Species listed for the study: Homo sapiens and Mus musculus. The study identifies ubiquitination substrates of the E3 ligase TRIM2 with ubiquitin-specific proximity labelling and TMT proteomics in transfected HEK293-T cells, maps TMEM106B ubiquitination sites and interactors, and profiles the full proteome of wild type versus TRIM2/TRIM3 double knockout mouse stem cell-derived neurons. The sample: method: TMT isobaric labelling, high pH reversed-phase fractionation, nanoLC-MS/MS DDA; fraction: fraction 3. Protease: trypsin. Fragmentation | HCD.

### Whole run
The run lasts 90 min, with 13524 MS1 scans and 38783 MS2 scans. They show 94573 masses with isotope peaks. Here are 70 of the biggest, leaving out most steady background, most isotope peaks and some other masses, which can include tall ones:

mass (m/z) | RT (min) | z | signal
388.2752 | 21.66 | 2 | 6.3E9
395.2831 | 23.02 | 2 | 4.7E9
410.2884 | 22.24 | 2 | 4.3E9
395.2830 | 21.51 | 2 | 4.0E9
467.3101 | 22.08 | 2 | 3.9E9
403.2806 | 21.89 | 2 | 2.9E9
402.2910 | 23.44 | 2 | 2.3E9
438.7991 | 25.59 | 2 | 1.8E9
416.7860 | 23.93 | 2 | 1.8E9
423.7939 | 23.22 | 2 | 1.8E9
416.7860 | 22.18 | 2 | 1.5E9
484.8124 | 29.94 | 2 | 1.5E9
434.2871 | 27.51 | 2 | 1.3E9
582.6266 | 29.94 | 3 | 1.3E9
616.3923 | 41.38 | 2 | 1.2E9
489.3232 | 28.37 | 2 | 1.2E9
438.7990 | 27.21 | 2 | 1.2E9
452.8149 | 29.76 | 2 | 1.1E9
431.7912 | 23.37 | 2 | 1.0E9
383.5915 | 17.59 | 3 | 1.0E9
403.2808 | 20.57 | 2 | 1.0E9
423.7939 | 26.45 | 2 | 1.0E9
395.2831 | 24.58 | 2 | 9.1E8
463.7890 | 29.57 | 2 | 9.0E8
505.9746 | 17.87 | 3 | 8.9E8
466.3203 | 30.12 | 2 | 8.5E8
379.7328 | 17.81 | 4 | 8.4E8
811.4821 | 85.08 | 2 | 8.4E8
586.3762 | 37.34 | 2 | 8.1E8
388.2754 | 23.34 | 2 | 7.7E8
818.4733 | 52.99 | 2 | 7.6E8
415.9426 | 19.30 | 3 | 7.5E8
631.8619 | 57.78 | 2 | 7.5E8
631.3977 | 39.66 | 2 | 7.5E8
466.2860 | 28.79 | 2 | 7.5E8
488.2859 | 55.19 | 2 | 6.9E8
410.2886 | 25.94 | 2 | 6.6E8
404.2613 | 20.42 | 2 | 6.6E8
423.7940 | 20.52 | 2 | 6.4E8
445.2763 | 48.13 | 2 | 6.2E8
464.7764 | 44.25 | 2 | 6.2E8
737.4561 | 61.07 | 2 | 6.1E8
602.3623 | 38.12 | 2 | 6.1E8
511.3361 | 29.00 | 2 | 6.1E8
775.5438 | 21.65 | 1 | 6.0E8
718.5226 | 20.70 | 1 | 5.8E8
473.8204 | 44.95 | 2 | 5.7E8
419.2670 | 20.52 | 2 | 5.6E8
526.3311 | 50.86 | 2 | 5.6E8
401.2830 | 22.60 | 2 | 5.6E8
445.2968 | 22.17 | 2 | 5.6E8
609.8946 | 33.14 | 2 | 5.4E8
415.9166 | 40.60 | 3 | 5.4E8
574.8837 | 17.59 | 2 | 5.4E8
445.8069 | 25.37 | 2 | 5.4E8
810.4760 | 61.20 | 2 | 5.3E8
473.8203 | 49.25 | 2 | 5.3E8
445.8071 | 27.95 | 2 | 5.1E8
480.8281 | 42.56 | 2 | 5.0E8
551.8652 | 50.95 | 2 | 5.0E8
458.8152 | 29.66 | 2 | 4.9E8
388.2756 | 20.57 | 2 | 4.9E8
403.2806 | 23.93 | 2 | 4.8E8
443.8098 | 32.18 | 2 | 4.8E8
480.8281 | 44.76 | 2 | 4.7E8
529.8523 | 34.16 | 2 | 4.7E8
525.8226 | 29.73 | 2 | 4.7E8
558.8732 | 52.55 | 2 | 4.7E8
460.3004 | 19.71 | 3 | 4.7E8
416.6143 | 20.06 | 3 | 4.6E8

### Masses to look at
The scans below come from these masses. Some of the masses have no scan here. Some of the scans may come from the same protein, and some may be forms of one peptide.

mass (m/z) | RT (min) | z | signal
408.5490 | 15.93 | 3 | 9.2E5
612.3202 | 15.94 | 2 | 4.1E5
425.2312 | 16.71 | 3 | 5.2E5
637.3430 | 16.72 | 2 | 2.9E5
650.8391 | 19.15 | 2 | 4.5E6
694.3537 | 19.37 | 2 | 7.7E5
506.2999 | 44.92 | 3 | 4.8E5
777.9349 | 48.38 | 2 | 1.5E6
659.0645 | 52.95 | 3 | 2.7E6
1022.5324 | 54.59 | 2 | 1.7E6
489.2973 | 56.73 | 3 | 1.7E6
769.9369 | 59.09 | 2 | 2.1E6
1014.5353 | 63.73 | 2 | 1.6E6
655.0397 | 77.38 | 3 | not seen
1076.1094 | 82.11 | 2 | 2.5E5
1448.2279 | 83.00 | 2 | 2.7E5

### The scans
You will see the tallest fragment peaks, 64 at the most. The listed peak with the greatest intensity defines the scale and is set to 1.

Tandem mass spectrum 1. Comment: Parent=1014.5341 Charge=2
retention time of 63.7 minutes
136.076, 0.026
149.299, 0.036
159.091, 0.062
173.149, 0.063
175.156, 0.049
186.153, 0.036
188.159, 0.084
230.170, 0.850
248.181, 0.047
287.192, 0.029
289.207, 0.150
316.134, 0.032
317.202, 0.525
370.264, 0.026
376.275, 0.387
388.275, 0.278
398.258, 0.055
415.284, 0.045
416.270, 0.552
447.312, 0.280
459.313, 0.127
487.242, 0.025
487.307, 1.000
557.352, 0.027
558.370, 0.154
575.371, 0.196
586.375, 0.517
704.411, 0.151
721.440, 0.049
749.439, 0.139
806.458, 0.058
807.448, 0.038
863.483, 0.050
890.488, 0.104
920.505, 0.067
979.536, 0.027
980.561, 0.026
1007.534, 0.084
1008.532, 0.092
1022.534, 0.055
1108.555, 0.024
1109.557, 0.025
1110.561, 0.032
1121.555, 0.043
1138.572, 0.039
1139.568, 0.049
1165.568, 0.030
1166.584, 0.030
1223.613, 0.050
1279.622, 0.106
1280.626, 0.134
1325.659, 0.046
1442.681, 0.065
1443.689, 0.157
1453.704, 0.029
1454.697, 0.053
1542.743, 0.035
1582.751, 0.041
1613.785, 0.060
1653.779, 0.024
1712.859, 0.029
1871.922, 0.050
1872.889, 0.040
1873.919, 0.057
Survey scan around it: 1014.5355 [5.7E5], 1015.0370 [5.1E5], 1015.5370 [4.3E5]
What each peak is:
* 136.076 = immonium Y
* 159.091 = immonium W
* 230.170 = tag ion
* 289.207 = a1
* 317.202 = b1
* 376.275 = y1
* 388.275 = a2
* 398.258 = b2-H2O
* 416.270 = b2
* 447.312 = y2
* 459.313 = a3
* 487.307 = b3
* 575.371 = y3
* 586.375 = b4
* 704.411 = y4
* 721.440 = a5
* 749.439 = b5
* 806.458 = b6
* 863.483 = b7
* 890.488 = y5
* 920.505 = b8
* 979.536 = a9
* 1007.534 = b9
* 1008.532 = b9+i
* 1108.555 = y7
* 1109.557 = y7+i
* 1110.561 = y7+2i
* 1138.572 = b10
* 1139.568 = b10+i
* 1165.568 = y8
* 1279.622 = y10
* 1280.626 = y10+i
* 1442.681 = y11
* 1453.704 = b12
Top candidate: (+229.16)-SVAVYGGGSMWEQAK(+229.16) [99%]
Source protein: ATP-dependent RNA helicase DDX42 (Ddx42, Q810A7)

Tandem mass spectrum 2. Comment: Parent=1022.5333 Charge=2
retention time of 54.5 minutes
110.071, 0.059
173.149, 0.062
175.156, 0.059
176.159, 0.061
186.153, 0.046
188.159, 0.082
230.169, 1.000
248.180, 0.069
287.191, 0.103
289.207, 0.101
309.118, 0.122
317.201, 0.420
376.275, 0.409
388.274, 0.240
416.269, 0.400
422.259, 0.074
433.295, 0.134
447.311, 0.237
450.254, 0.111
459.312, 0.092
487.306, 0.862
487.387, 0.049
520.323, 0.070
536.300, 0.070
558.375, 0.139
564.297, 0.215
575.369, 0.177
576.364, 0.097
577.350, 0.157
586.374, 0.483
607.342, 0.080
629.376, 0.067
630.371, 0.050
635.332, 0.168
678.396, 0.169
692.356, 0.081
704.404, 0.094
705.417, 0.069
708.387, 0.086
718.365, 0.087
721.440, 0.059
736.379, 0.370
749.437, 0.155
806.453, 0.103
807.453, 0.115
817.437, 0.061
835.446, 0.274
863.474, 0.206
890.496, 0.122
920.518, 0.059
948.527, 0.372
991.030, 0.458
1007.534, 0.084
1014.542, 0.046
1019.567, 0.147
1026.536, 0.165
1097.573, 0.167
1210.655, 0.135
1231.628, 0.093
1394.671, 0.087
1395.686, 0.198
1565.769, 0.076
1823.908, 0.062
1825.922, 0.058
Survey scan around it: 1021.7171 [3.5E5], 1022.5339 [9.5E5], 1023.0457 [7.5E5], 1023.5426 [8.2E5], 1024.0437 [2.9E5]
Relative to scan 1, this peptide measures about 16.00 Da heavier. The peaks in common include that scan's b5, b6, b7, b9, y1, y2, y3 and y5.
What each peak is:
* 230.169 = tag ion
* 289.207 = a1
* 317.201 = b1
* 376.275 = y1
* 388.274 = a2
* 416.269 = b2
* 447.311 = y2
* 459.312 = a3
* 487.306 = b3
* 558.375 = a4
* 575.369 = y3
* 586.374 = b4
* 721.440 = a5
* 749.437 = b5
* 806.453 = b6
* 863.474 = b7
* 890.496 = y5
* 1007.534 = b9
* 1231.628 = y10-CH4SO
Top candidate: (+229.16)-SVAVYGGGSM(+15.99)WEQAK(+229.16) [99%]
Source protein: ATP-dependent RNA helicase DDX42 (Ddx42, Q810A7)

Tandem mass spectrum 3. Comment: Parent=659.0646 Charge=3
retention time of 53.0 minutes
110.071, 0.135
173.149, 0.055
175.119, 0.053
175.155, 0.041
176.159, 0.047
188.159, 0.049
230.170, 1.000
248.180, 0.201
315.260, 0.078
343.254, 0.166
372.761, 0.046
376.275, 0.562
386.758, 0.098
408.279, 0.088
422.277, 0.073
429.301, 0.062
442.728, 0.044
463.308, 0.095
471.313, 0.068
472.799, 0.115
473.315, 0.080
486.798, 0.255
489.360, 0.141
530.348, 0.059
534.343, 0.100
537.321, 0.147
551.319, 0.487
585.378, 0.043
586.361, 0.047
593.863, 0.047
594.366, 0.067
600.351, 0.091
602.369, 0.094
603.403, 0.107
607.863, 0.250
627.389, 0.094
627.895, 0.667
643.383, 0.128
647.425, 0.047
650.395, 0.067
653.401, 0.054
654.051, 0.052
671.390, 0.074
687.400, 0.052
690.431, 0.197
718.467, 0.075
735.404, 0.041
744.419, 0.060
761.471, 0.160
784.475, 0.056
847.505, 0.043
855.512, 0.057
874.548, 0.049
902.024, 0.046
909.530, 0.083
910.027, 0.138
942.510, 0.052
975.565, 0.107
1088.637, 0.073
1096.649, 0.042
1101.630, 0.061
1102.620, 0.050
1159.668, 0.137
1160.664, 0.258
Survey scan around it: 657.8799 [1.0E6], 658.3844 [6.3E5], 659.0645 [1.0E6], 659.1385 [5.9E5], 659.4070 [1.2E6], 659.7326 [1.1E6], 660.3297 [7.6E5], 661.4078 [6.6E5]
What each peak is:
* 230.170 = tag ion
* 376.275 = y1
* 386.758 = b3²⁺
* 422.277 = b4²⁺
* 486.798 = b5²⁺
* 489.360 = y2
* 551.319 = b6²⁺
* 603.403 = y3
* 607.863 = b7²⁺
* 643.383 = b8²⁺
* 690.431 = y4
* 735.404 = b10-NH3²⁺
* 761.471 = y5
* 874.548 = y6
* 1101.630 = b6
Top candidate: (+229.16)-K(+229.16)ANAEELASNLK(+229.16) [99%]
Source protein: ATP-dependent RNA helicase DDX42 (Ddx42, Q810A7)
Another precursor seems to contribute: (+229.16)-LQEALASK(+229.16) (2+, m/z 659.41): y2 463.308, b2 471.313, y3 534.343, b3 600.351, y4 647.425, b4 671.390, y5 718.467, b5 784.475, y6 847.505, b6 855.512, y7 975.565

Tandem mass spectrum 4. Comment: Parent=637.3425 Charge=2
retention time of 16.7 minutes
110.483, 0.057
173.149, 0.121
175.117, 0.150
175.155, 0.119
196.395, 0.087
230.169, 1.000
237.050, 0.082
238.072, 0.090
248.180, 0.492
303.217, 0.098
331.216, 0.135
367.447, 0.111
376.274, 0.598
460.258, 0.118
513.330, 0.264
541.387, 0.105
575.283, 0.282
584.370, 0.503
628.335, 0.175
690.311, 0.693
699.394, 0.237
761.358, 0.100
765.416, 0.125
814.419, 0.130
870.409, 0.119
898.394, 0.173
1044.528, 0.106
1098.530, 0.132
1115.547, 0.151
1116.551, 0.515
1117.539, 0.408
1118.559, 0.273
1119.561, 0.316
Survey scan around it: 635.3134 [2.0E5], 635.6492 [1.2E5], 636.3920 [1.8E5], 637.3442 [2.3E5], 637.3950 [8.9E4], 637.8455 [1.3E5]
What each peak is:
* 230.169 = tag ion
* 303.217 = a1
* 331.216 = b1
* 376.274 = y1
* 460.258 = b2
* 513.330 = y2
* 575.283 = b3
* 584.370 = y3
* 628.335 = prec-H2O²⁺
* 690.311 = b4
* 699.394 = y4
* 814.419 = y5
Top candidate: (+229.16)-TEDDAHK(+229.16) [99%]
Source protein: RNA-binding protein 12 (Rbm12, Q8R4X3)

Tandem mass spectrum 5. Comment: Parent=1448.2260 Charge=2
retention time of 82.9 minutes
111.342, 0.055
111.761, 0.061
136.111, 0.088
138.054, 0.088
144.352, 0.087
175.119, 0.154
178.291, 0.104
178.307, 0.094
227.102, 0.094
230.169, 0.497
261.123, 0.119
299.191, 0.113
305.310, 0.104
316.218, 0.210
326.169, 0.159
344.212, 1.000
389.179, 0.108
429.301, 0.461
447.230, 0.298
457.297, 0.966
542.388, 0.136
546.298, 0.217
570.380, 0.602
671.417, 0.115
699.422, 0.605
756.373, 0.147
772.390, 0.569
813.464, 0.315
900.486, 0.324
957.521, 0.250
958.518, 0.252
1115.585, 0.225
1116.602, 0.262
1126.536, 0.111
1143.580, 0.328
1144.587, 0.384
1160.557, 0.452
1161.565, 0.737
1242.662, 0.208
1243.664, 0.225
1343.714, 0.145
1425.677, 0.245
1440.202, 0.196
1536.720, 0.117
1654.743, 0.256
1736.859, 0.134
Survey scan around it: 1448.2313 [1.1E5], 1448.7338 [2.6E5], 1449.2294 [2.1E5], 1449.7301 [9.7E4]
What each peak is:
* 175.119 = y1
* 227.102 = internal-PE
* 230.169 = tag ion
* 261.123 = internal-PY
* 316.218 = a1
* 326.169 = internal-PEV
* 344.212 = b1
* 389.179 = internal-PYQ
* 429.301 = a2
* 447.230 = y4
* 457.297 = b2
* 542.388 = a3
* 546.298 = y5
* 570.380 = b3
* 699.422 = b4
* 772.390 = y7
* 813.464 = b5
* 900.486 = b6
* 957.521 = b7
* 958.518 = b7+i
* 1160.557 = y10
* 1242.662 = b9
* 1243.664 = b9+i
* 1343.714 = b10
Top candidate: (+229.16)-NLLENSGWVTQYTPYQPEVSQGR [99%]
Source protein: Glycine dehydrogenase (decarboxylating), mitochondrial (Gldc, Q91W43)

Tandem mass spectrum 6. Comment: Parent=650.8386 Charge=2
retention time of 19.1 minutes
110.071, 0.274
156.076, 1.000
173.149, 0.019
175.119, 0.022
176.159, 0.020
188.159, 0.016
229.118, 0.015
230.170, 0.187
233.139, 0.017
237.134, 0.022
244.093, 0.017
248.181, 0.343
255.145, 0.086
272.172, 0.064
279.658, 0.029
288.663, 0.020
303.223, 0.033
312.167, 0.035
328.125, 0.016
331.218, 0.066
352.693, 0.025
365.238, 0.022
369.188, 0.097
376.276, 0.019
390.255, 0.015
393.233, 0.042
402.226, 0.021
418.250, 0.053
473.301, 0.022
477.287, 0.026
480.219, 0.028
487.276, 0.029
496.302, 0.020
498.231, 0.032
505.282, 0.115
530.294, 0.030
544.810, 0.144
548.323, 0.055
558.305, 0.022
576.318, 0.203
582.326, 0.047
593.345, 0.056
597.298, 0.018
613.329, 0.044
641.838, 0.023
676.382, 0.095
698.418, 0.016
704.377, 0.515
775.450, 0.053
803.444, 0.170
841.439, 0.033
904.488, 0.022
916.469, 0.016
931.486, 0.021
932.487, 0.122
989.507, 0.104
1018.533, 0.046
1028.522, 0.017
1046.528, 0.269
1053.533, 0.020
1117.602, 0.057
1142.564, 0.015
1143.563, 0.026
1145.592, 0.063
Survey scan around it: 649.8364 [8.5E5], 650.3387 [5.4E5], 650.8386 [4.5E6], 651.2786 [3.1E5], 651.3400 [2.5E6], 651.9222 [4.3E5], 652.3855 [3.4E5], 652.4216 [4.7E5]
What each peak is:
* 110.071 = immonium H
* 156.076 = y1
* 229.118 = internal-VE
* 230.170 = tag ion
* 237.134 = y2-H2O
* 244.093 = internal-EGG
* 255.145 = y2
* 303.223 = a1
* 312.167 = y3
* 331.218 = b1
* 369.188 = y4
* 390.255 = a2
* 418.250 = b2
* 477.287 = a3
* 480.219 = y5-H2O
* 487.276 = b3-H2O
* 498.231 = y5
* 505.282 = b3
* 548.323 = a4
* 558.305 = b4-H2O
* 576.318 = b4
* 597.298 = y6
* 641.838 = prec-H2O²⁺
* 676.382 = a5
* 704.377 = b5
* 775.450 = a6
* 803.444 = b6
* 904.488 = a7
* 932.487 = b7
* 989.507 = b8
* 1018.533 = a9
* 1028.522 = b9-H2O
* 1046.528 = b9
* 1117.602 = a10
* 1145.592 = b10
Top candidate: (+229.16)-TSSAQVEGGVH [99%]
Source protein: Inosine-5'-monophosphate dehydrogenase 2 (Impdh2, P24547)

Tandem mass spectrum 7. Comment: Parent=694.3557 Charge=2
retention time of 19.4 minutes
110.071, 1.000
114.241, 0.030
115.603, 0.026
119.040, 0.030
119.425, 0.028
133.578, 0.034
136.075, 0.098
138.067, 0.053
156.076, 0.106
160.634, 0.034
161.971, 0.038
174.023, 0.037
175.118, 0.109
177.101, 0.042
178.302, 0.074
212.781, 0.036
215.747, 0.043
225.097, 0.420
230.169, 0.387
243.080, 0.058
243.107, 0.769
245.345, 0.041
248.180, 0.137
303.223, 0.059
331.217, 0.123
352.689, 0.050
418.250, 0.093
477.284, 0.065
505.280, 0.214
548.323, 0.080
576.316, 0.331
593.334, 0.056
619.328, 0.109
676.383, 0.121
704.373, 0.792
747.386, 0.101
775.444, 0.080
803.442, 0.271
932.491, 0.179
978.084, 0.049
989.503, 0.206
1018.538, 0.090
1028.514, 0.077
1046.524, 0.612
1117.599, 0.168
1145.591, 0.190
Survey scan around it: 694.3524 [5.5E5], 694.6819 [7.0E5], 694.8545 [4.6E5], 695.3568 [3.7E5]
Relative to scan 6, this peptide measures about 87.03 Da heavier. The peaks in common include scan 6's b3, b4, b5, b6, b7, b8, b9 and b10. Shifted by that mass: scan 6's y1 to 243.107 (y2 here).
What each peak is:
* 110.071 = immonium H
* 225.097 = y2-H2O
* 230.169 = tag ion
* 243.107 = y2
* 303.223 = a1
* 331.217 = b1
* 418.250 = b2
* 477.284 = a3
* 505.280 = b3
* 548.323 = a4
* 576.316 = b4
* 676.383 = a5
* 704.373 = b5
* 775.444 = a6
* 803.442 = b6
* 932.491 = b7
* 989.503 = b8
* 1028.514 = b9-H2O
* 1046.524 = b9
* 1117.599 = a10
* 1145.591 = b10
Top candidate: (+229.16)-TSSAQVEGGVHS [99%]
Source protein: Inosine-5'-monophosphate dehydrogenase 2 (Impdh2, P24547)

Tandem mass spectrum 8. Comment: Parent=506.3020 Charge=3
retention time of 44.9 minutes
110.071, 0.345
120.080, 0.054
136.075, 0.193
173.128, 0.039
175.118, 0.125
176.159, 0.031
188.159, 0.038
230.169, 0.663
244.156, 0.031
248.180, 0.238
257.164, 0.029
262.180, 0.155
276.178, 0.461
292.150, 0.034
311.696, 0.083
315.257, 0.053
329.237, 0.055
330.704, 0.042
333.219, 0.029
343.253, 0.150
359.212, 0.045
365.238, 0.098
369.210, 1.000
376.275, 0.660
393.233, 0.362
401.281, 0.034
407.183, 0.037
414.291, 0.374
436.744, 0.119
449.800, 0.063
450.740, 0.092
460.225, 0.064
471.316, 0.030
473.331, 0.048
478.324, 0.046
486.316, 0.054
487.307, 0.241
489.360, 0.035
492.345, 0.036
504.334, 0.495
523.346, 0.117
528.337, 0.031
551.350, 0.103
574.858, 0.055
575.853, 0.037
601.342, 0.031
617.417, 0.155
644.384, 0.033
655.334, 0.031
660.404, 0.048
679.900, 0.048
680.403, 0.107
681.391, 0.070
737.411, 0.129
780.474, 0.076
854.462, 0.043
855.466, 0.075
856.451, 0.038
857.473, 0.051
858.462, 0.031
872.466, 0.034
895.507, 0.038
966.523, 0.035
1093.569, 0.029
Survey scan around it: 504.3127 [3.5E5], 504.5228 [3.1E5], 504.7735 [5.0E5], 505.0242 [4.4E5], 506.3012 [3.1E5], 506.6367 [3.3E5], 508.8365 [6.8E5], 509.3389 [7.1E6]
What each peak is:
* 110.071 = immonium H
* 136.075 = immonium Y
* 230.169 = tag ion
* 244.156 = y2-NH3²⁺
* 276.178 = b3²⁺
* 311.696 = b4²⁺
* 315.257 = a1
* 343.253 = b1
* 369.210 = b5²⁺
* 376.275 = y1
* 414.291 = b2
* 450.740 = b6²⁺
* 487.307 = y2-NH3
* 504.334 = y2
* 551.350 = b3
* 617.417 = y3
* 737.411 = b5
* 780.474 = y4
* 895.507 = y5
Top candidate: (+229.16)-LAHADYLQK(+229.16) [99%]
Source protein: Abnormal spindle-like microcephaly-associated protein homolog (Aspm, Q8CJ27)

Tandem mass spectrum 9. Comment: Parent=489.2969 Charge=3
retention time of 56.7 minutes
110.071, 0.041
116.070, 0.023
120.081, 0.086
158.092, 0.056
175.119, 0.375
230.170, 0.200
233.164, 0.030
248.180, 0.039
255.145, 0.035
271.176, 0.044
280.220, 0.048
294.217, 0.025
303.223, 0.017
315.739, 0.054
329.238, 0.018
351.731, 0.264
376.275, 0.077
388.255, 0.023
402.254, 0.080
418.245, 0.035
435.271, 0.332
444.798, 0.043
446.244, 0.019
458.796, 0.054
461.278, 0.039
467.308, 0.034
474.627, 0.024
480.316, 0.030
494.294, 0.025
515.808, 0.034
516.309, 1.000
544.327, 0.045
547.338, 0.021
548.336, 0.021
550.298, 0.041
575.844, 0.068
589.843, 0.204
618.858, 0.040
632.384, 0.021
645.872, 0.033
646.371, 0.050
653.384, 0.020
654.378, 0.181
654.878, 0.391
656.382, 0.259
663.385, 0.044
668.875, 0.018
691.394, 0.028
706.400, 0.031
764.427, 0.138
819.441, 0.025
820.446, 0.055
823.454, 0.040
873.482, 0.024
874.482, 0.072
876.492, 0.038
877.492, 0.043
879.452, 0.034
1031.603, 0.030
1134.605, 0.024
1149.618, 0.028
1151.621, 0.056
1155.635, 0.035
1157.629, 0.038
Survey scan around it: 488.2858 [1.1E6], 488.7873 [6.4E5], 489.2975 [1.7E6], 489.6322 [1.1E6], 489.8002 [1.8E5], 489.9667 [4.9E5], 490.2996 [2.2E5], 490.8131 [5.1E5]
What each peak is:
* 120.081 = immonium F
* 158.092 = y1-NH3
* 175.119 = y1
* 230.170 = tag ion
* 271.176 = y2-NH3
* 294.217 = b1²⁺
* 351.731 = b2²⁺
* 402.254 = b3²⁺
* 418.245 = y3-NH3
* 435.271 = y3
* 458.796 = b4²⁺
* 516.309 = b5²⁺
* 550.298 = y4
* 589.843 = b6²⁺
* 663.385 = y5
* 764.427 = y6
* 879.452 = y7
* 1031.603 = b5
Top candidate: (+229.16)-K(+229.16)DTLDFIR [99%]
Source protein: S1 RNA-binding domain-containing protein 1 (Srbd1, Q497V5)

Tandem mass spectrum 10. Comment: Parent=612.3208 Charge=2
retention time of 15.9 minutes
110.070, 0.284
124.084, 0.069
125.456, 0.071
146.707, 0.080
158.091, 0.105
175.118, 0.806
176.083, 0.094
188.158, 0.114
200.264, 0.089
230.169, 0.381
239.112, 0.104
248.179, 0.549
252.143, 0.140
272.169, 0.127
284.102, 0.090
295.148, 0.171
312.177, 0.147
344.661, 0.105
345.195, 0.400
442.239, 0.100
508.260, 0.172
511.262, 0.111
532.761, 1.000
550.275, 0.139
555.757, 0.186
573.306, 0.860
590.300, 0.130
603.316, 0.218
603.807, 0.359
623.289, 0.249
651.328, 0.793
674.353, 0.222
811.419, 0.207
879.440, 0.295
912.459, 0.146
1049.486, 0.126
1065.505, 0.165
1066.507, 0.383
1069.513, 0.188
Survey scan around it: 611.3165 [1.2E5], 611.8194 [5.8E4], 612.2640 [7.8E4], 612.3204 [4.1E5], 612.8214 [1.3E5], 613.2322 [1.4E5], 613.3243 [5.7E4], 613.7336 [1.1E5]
What each peak is:
* 110.070 = immonium H
* 158.091 = y1-NH3
* 175.118 = y1
* 230.169 = tag ion
* 239.112 = internal-TH
* 295.148 = y2-NH3
* 312.177 = y2
* 345.195 = b1
* 573.306 = b3
* 603.316 = prec-H2O²⁺
* 603.807 = prec-NH3²⁺
* 651.328 = y5
* 674.353 = b4
* 811.419 = b5
* 879.440 = y7
* 912.459 = b6
Top candidate: (+229.16)-DIDTHTHR [99%]
Source protein: ATP-dependent RNA helicase DDX42 (Ddx42, Q810A7)

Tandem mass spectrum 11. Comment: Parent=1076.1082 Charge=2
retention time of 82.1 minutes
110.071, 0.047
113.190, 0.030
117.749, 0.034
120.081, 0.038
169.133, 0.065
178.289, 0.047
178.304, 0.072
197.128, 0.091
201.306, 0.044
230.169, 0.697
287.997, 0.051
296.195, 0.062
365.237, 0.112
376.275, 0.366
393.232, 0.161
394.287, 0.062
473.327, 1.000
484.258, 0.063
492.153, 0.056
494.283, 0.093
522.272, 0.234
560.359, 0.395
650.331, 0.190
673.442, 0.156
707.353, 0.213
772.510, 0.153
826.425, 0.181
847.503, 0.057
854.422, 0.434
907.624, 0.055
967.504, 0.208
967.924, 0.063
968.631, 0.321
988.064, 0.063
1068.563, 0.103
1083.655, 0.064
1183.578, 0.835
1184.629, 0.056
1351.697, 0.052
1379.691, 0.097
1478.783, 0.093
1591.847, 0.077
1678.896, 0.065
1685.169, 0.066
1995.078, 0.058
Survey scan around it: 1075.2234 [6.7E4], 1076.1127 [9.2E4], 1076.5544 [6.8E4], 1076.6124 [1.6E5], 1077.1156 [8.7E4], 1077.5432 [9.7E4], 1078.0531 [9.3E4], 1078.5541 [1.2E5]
What each peak is:
* 120.081 = immonium F
* 169.133 = internal-PV-CO
* 197.128 = internal-PV
* 230.169 = tag ion
* 296.195 = internal-PVV
* 365.237 = a1
* 376.275 = y1
* 393.232 = b1
* 473.327 = y2
* 494.283 = a2
* 522.272 = b2
* 560.359 = y3
* 650.331 = b3
* 673.442 = y4
* 707.353 = b4
* 772.510 = y5
* 826.425 = a5
* 854.422 = b5
* 967.504 = b6
* 968.631 = y7
* 1083.655 = y8
* 1183.578 = b8
* 1351.697 = a10
* 1379.691 = b10
* 1591.847 = b12
* 1678.896 = b13
Top candidate: (+229.16)-YEQGFITDPVVLSPK(+229.16) [99%]
Source protein: Inosine-5'-monophosphate dehydrogenase 2 (Impdh2, P24547)

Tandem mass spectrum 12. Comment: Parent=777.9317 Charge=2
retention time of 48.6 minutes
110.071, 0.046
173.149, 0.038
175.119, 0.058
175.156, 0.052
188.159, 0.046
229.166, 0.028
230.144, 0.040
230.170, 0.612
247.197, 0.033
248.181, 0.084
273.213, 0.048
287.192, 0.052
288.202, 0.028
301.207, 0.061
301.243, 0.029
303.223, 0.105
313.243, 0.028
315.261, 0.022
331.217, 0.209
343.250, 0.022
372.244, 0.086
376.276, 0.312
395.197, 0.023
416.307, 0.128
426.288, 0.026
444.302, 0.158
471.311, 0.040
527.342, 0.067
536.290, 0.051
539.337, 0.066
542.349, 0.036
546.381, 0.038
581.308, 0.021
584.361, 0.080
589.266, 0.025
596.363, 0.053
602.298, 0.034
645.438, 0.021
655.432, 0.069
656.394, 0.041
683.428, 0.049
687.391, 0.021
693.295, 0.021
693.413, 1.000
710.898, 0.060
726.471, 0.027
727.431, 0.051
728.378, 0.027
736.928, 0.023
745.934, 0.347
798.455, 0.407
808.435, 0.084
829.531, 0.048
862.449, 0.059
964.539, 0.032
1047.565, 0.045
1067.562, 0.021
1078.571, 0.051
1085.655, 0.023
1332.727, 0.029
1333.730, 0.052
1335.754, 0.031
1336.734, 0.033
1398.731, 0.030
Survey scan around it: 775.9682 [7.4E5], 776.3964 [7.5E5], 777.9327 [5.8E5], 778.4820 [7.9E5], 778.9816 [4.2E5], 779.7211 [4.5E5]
What each peak is:
* 230.170 = tag ion
* 303.223 = a1
* 331.217 = b1
* 376.276 = y1
* 416.307 = a2
* 426.288 = b2-H2O
* 444.302 = b2
* 527.342 = b3-CH4SO
* 539.337 = y2
* 584.361 = b4-CH4SO
* 596.363 = y3
* 683.428 = b5-CH4SO
* 693.413 = y4
* 745.934 = prec-CH4SO²⁺
* 798.455 = b6-CH4SO
* 808.435 = y5
* 862.449 = b6
* 964.539 = y7
* 1047.565 = y8-CH4SO
Top candidate: (+229.16)-TLM(+15.99)GVDPGYK(+229.16) [99%]
Source protein: S1 RNA-binding domain-containing protein 1 (Srbd1, Q497V5)

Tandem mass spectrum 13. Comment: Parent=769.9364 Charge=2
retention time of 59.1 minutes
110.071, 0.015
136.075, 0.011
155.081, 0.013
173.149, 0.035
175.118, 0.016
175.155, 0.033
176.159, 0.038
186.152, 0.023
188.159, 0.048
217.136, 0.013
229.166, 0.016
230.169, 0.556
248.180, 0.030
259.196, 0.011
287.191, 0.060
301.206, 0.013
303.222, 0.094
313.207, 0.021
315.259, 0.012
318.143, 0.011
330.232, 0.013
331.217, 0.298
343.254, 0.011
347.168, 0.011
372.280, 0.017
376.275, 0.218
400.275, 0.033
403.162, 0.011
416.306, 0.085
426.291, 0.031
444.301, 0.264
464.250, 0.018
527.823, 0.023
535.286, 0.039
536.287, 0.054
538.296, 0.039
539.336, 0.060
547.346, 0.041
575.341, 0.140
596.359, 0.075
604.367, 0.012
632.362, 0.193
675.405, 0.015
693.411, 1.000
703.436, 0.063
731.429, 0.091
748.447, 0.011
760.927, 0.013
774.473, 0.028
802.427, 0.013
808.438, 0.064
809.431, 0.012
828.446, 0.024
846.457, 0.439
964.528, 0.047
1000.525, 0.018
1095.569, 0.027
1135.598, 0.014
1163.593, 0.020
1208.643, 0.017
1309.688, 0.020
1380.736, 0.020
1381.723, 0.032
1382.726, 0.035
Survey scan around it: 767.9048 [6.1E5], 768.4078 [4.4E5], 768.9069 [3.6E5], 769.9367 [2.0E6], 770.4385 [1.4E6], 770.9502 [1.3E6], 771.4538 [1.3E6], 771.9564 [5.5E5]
Compared with scan 12, this peptide measures about 15.99 Da lighter. Shared peaks include that scan's b1, b2, y1, y2, y3, y4, y5 and y7. Moved by the same mass: that scan's b6 to 846.457.
What each peak is:
* 136.075 = immonium Y
* 155.081 = internal-PG
* 230.169 = tag ion
* 303.222 = a1
* 318.143 = internal-PGY
* 331.217 = b1
* 376.275 = y1
* 403.162 = internal-MGVD
* 416.306 = a2
* 426.291 = b2-H2O
* 444.301 = b2
* 539.336 = y2
* 547.346 = a3
* 575.341 = b3
* 596.359 = y3
* 604.367 = a4
* 632.362 = b4
* 675.405 = y4-H2O
* 693.411 = y4
* 703.436 = a5
* 731.429 = b5
* 760.927 = prec-H2O²⁺
* 808.438 = y5
* 828.446 = b6-H2O
* 846.457 = b6
* 964.528 = y7
* 1000.525 = b8
* 1095.569 = y8
* 1135.598 = a9
* 1163.593 = b9
* 1208.643 = y9
Top candidate: (+229.16)-TLMGVDPGYK(+229.16) [99%]
Source protein: S1 RNA-binding domain-containing protein 1 (Srbd1, Q497V5)

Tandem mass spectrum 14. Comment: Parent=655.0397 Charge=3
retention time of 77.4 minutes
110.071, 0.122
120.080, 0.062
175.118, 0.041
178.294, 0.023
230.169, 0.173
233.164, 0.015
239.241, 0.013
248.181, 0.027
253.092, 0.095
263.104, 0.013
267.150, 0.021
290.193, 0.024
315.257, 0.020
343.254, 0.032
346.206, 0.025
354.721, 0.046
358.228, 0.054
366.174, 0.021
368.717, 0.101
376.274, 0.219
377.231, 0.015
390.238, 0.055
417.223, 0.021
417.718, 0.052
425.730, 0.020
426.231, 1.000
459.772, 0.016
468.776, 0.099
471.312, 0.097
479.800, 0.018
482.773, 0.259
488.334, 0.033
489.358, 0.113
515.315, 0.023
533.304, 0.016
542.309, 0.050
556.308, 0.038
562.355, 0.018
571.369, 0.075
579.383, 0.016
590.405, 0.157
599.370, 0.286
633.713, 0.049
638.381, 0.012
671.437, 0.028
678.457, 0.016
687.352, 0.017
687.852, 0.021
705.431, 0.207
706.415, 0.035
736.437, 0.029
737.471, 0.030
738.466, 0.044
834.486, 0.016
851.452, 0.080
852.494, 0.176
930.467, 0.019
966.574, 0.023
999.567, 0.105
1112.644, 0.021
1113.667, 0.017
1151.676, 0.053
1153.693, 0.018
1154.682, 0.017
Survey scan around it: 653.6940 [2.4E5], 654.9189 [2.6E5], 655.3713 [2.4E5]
What each peak is:
* 110.071 = immonium H
* 120.080 = immonium F
* 230.169 = tag ion
* 253.092 = internal-HD
* 263.104 = internal-FD
* 358.228 = b1
* 366.174 = internal-HDL
* 368.717 = b4²⁺
* 376.274 = y1
* 417.223 = b5-H2O²⁺
* 417.718 = b5-NH3²⁺
* 426.231 = b5²⁺
* 471.312 = b2
* 482.773 = b6²⁺
* 489.358 = y2
* 556.308 = b7²⁺
* 571.369 = a3
* 590.405 = y3
* 599.370 = b3
* 687.352 = b9²⁺
* 687.852 = b9²⁺+i
* 705.431 = y4
* 834.486 = y5-H2O
* 851.452 = b5
* 852.494 = y5
* 999.567 = y6
* 1112.644 = y7
Top candidate: (+229.16)-QLQHDLFFDTLK(+229.16) [99%]
Source protein: Glycine dehydrogenase (decarboxylating), mitochondrial (Gldc, Q91W43)

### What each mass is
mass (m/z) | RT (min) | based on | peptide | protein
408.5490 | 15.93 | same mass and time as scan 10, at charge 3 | (+229.16)-DIDTHTHR | Ddx42
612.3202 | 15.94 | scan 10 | (+229.16)-DIDTHTHR | Ddx42
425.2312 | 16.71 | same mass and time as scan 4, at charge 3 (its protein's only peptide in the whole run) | (+229.16)-TEDDAHK(+229.16) | Rbm12 (rests on one peptide)
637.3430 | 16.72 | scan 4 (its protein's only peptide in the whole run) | (+229.16)-TEDDAHK(+229.16) | Rbm12 (rests on one peptide)
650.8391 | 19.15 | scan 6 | (+229.16)-TSSAQVEGGVH | Impdh2
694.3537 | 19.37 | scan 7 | (+229.16)-TSSAQVEGGVHS | Impdh2
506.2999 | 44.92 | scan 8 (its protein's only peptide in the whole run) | (+229.16)-LAHADYLQK(+229.16) | Aspm (rests on one peptide)
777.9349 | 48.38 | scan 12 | (+229.16)-TLM(+15.99)GVDPGYK(+229.16) | Srbd1
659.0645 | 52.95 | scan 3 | (+229.16)-K(+229.16)ANAEELASNLK(+229.16) | Ddx42
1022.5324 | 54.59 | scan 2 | (+229.16)-SVAVYGGGSM(+15.99)WEQAK(+229.16) | Ddx42
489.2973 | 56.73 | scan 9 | (+229.16)-K(+229.16)DTLDFIR | Srbd1
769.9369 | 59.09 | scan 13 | (+229.16)-TLMGVDPGYK(+229.16) | Srbd1
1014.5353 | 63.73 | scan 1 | (+229.16)-SVAVYGGGSMWEQAK(+229.16) | Ddx42
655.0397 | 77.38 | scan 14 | (+229.16)-QLQHDLFFDTLK(+229.16) | Gldc
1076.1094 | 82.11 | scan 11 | (+229.16)-YEQGFITDPVVLSPK(+229.16) | Impdh2
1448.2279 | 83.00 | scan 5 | (+229.16)-NLLENSGWVTQYTPYQPEVSQGR | Gldc

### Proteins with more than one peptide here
- Scans 1, 2, 3 and 10: 3 peptides of ATP-dependent RNA helicase DDX42 (Ddx42, Q810A7). These scans cover residues 357-371, 508-519 and 578-585 of its 929 residues.
- Scans 5 and 14: 2 peptides of Glycine dehydrogenase (decarboxylating), mitochondrial (Gldc, Q91W43). These scans cover residues 155-177 and 433-444 of its 1025 residues.
- Scans 6, 7 and 11: 3 peptides of Inosine-5'-monophosphate dehydrogenase 2 (Impdh2, P24547). These scans cover residues 110-124 and 494-505 of its 514 residues.
- Scans 9, 12 and 13: 2 peptides of S1 RNA-binding domain-containing protein 1 (Srbd1, Q497V5). These scans cover residues 376-383 and 533-542 of its 982 residues.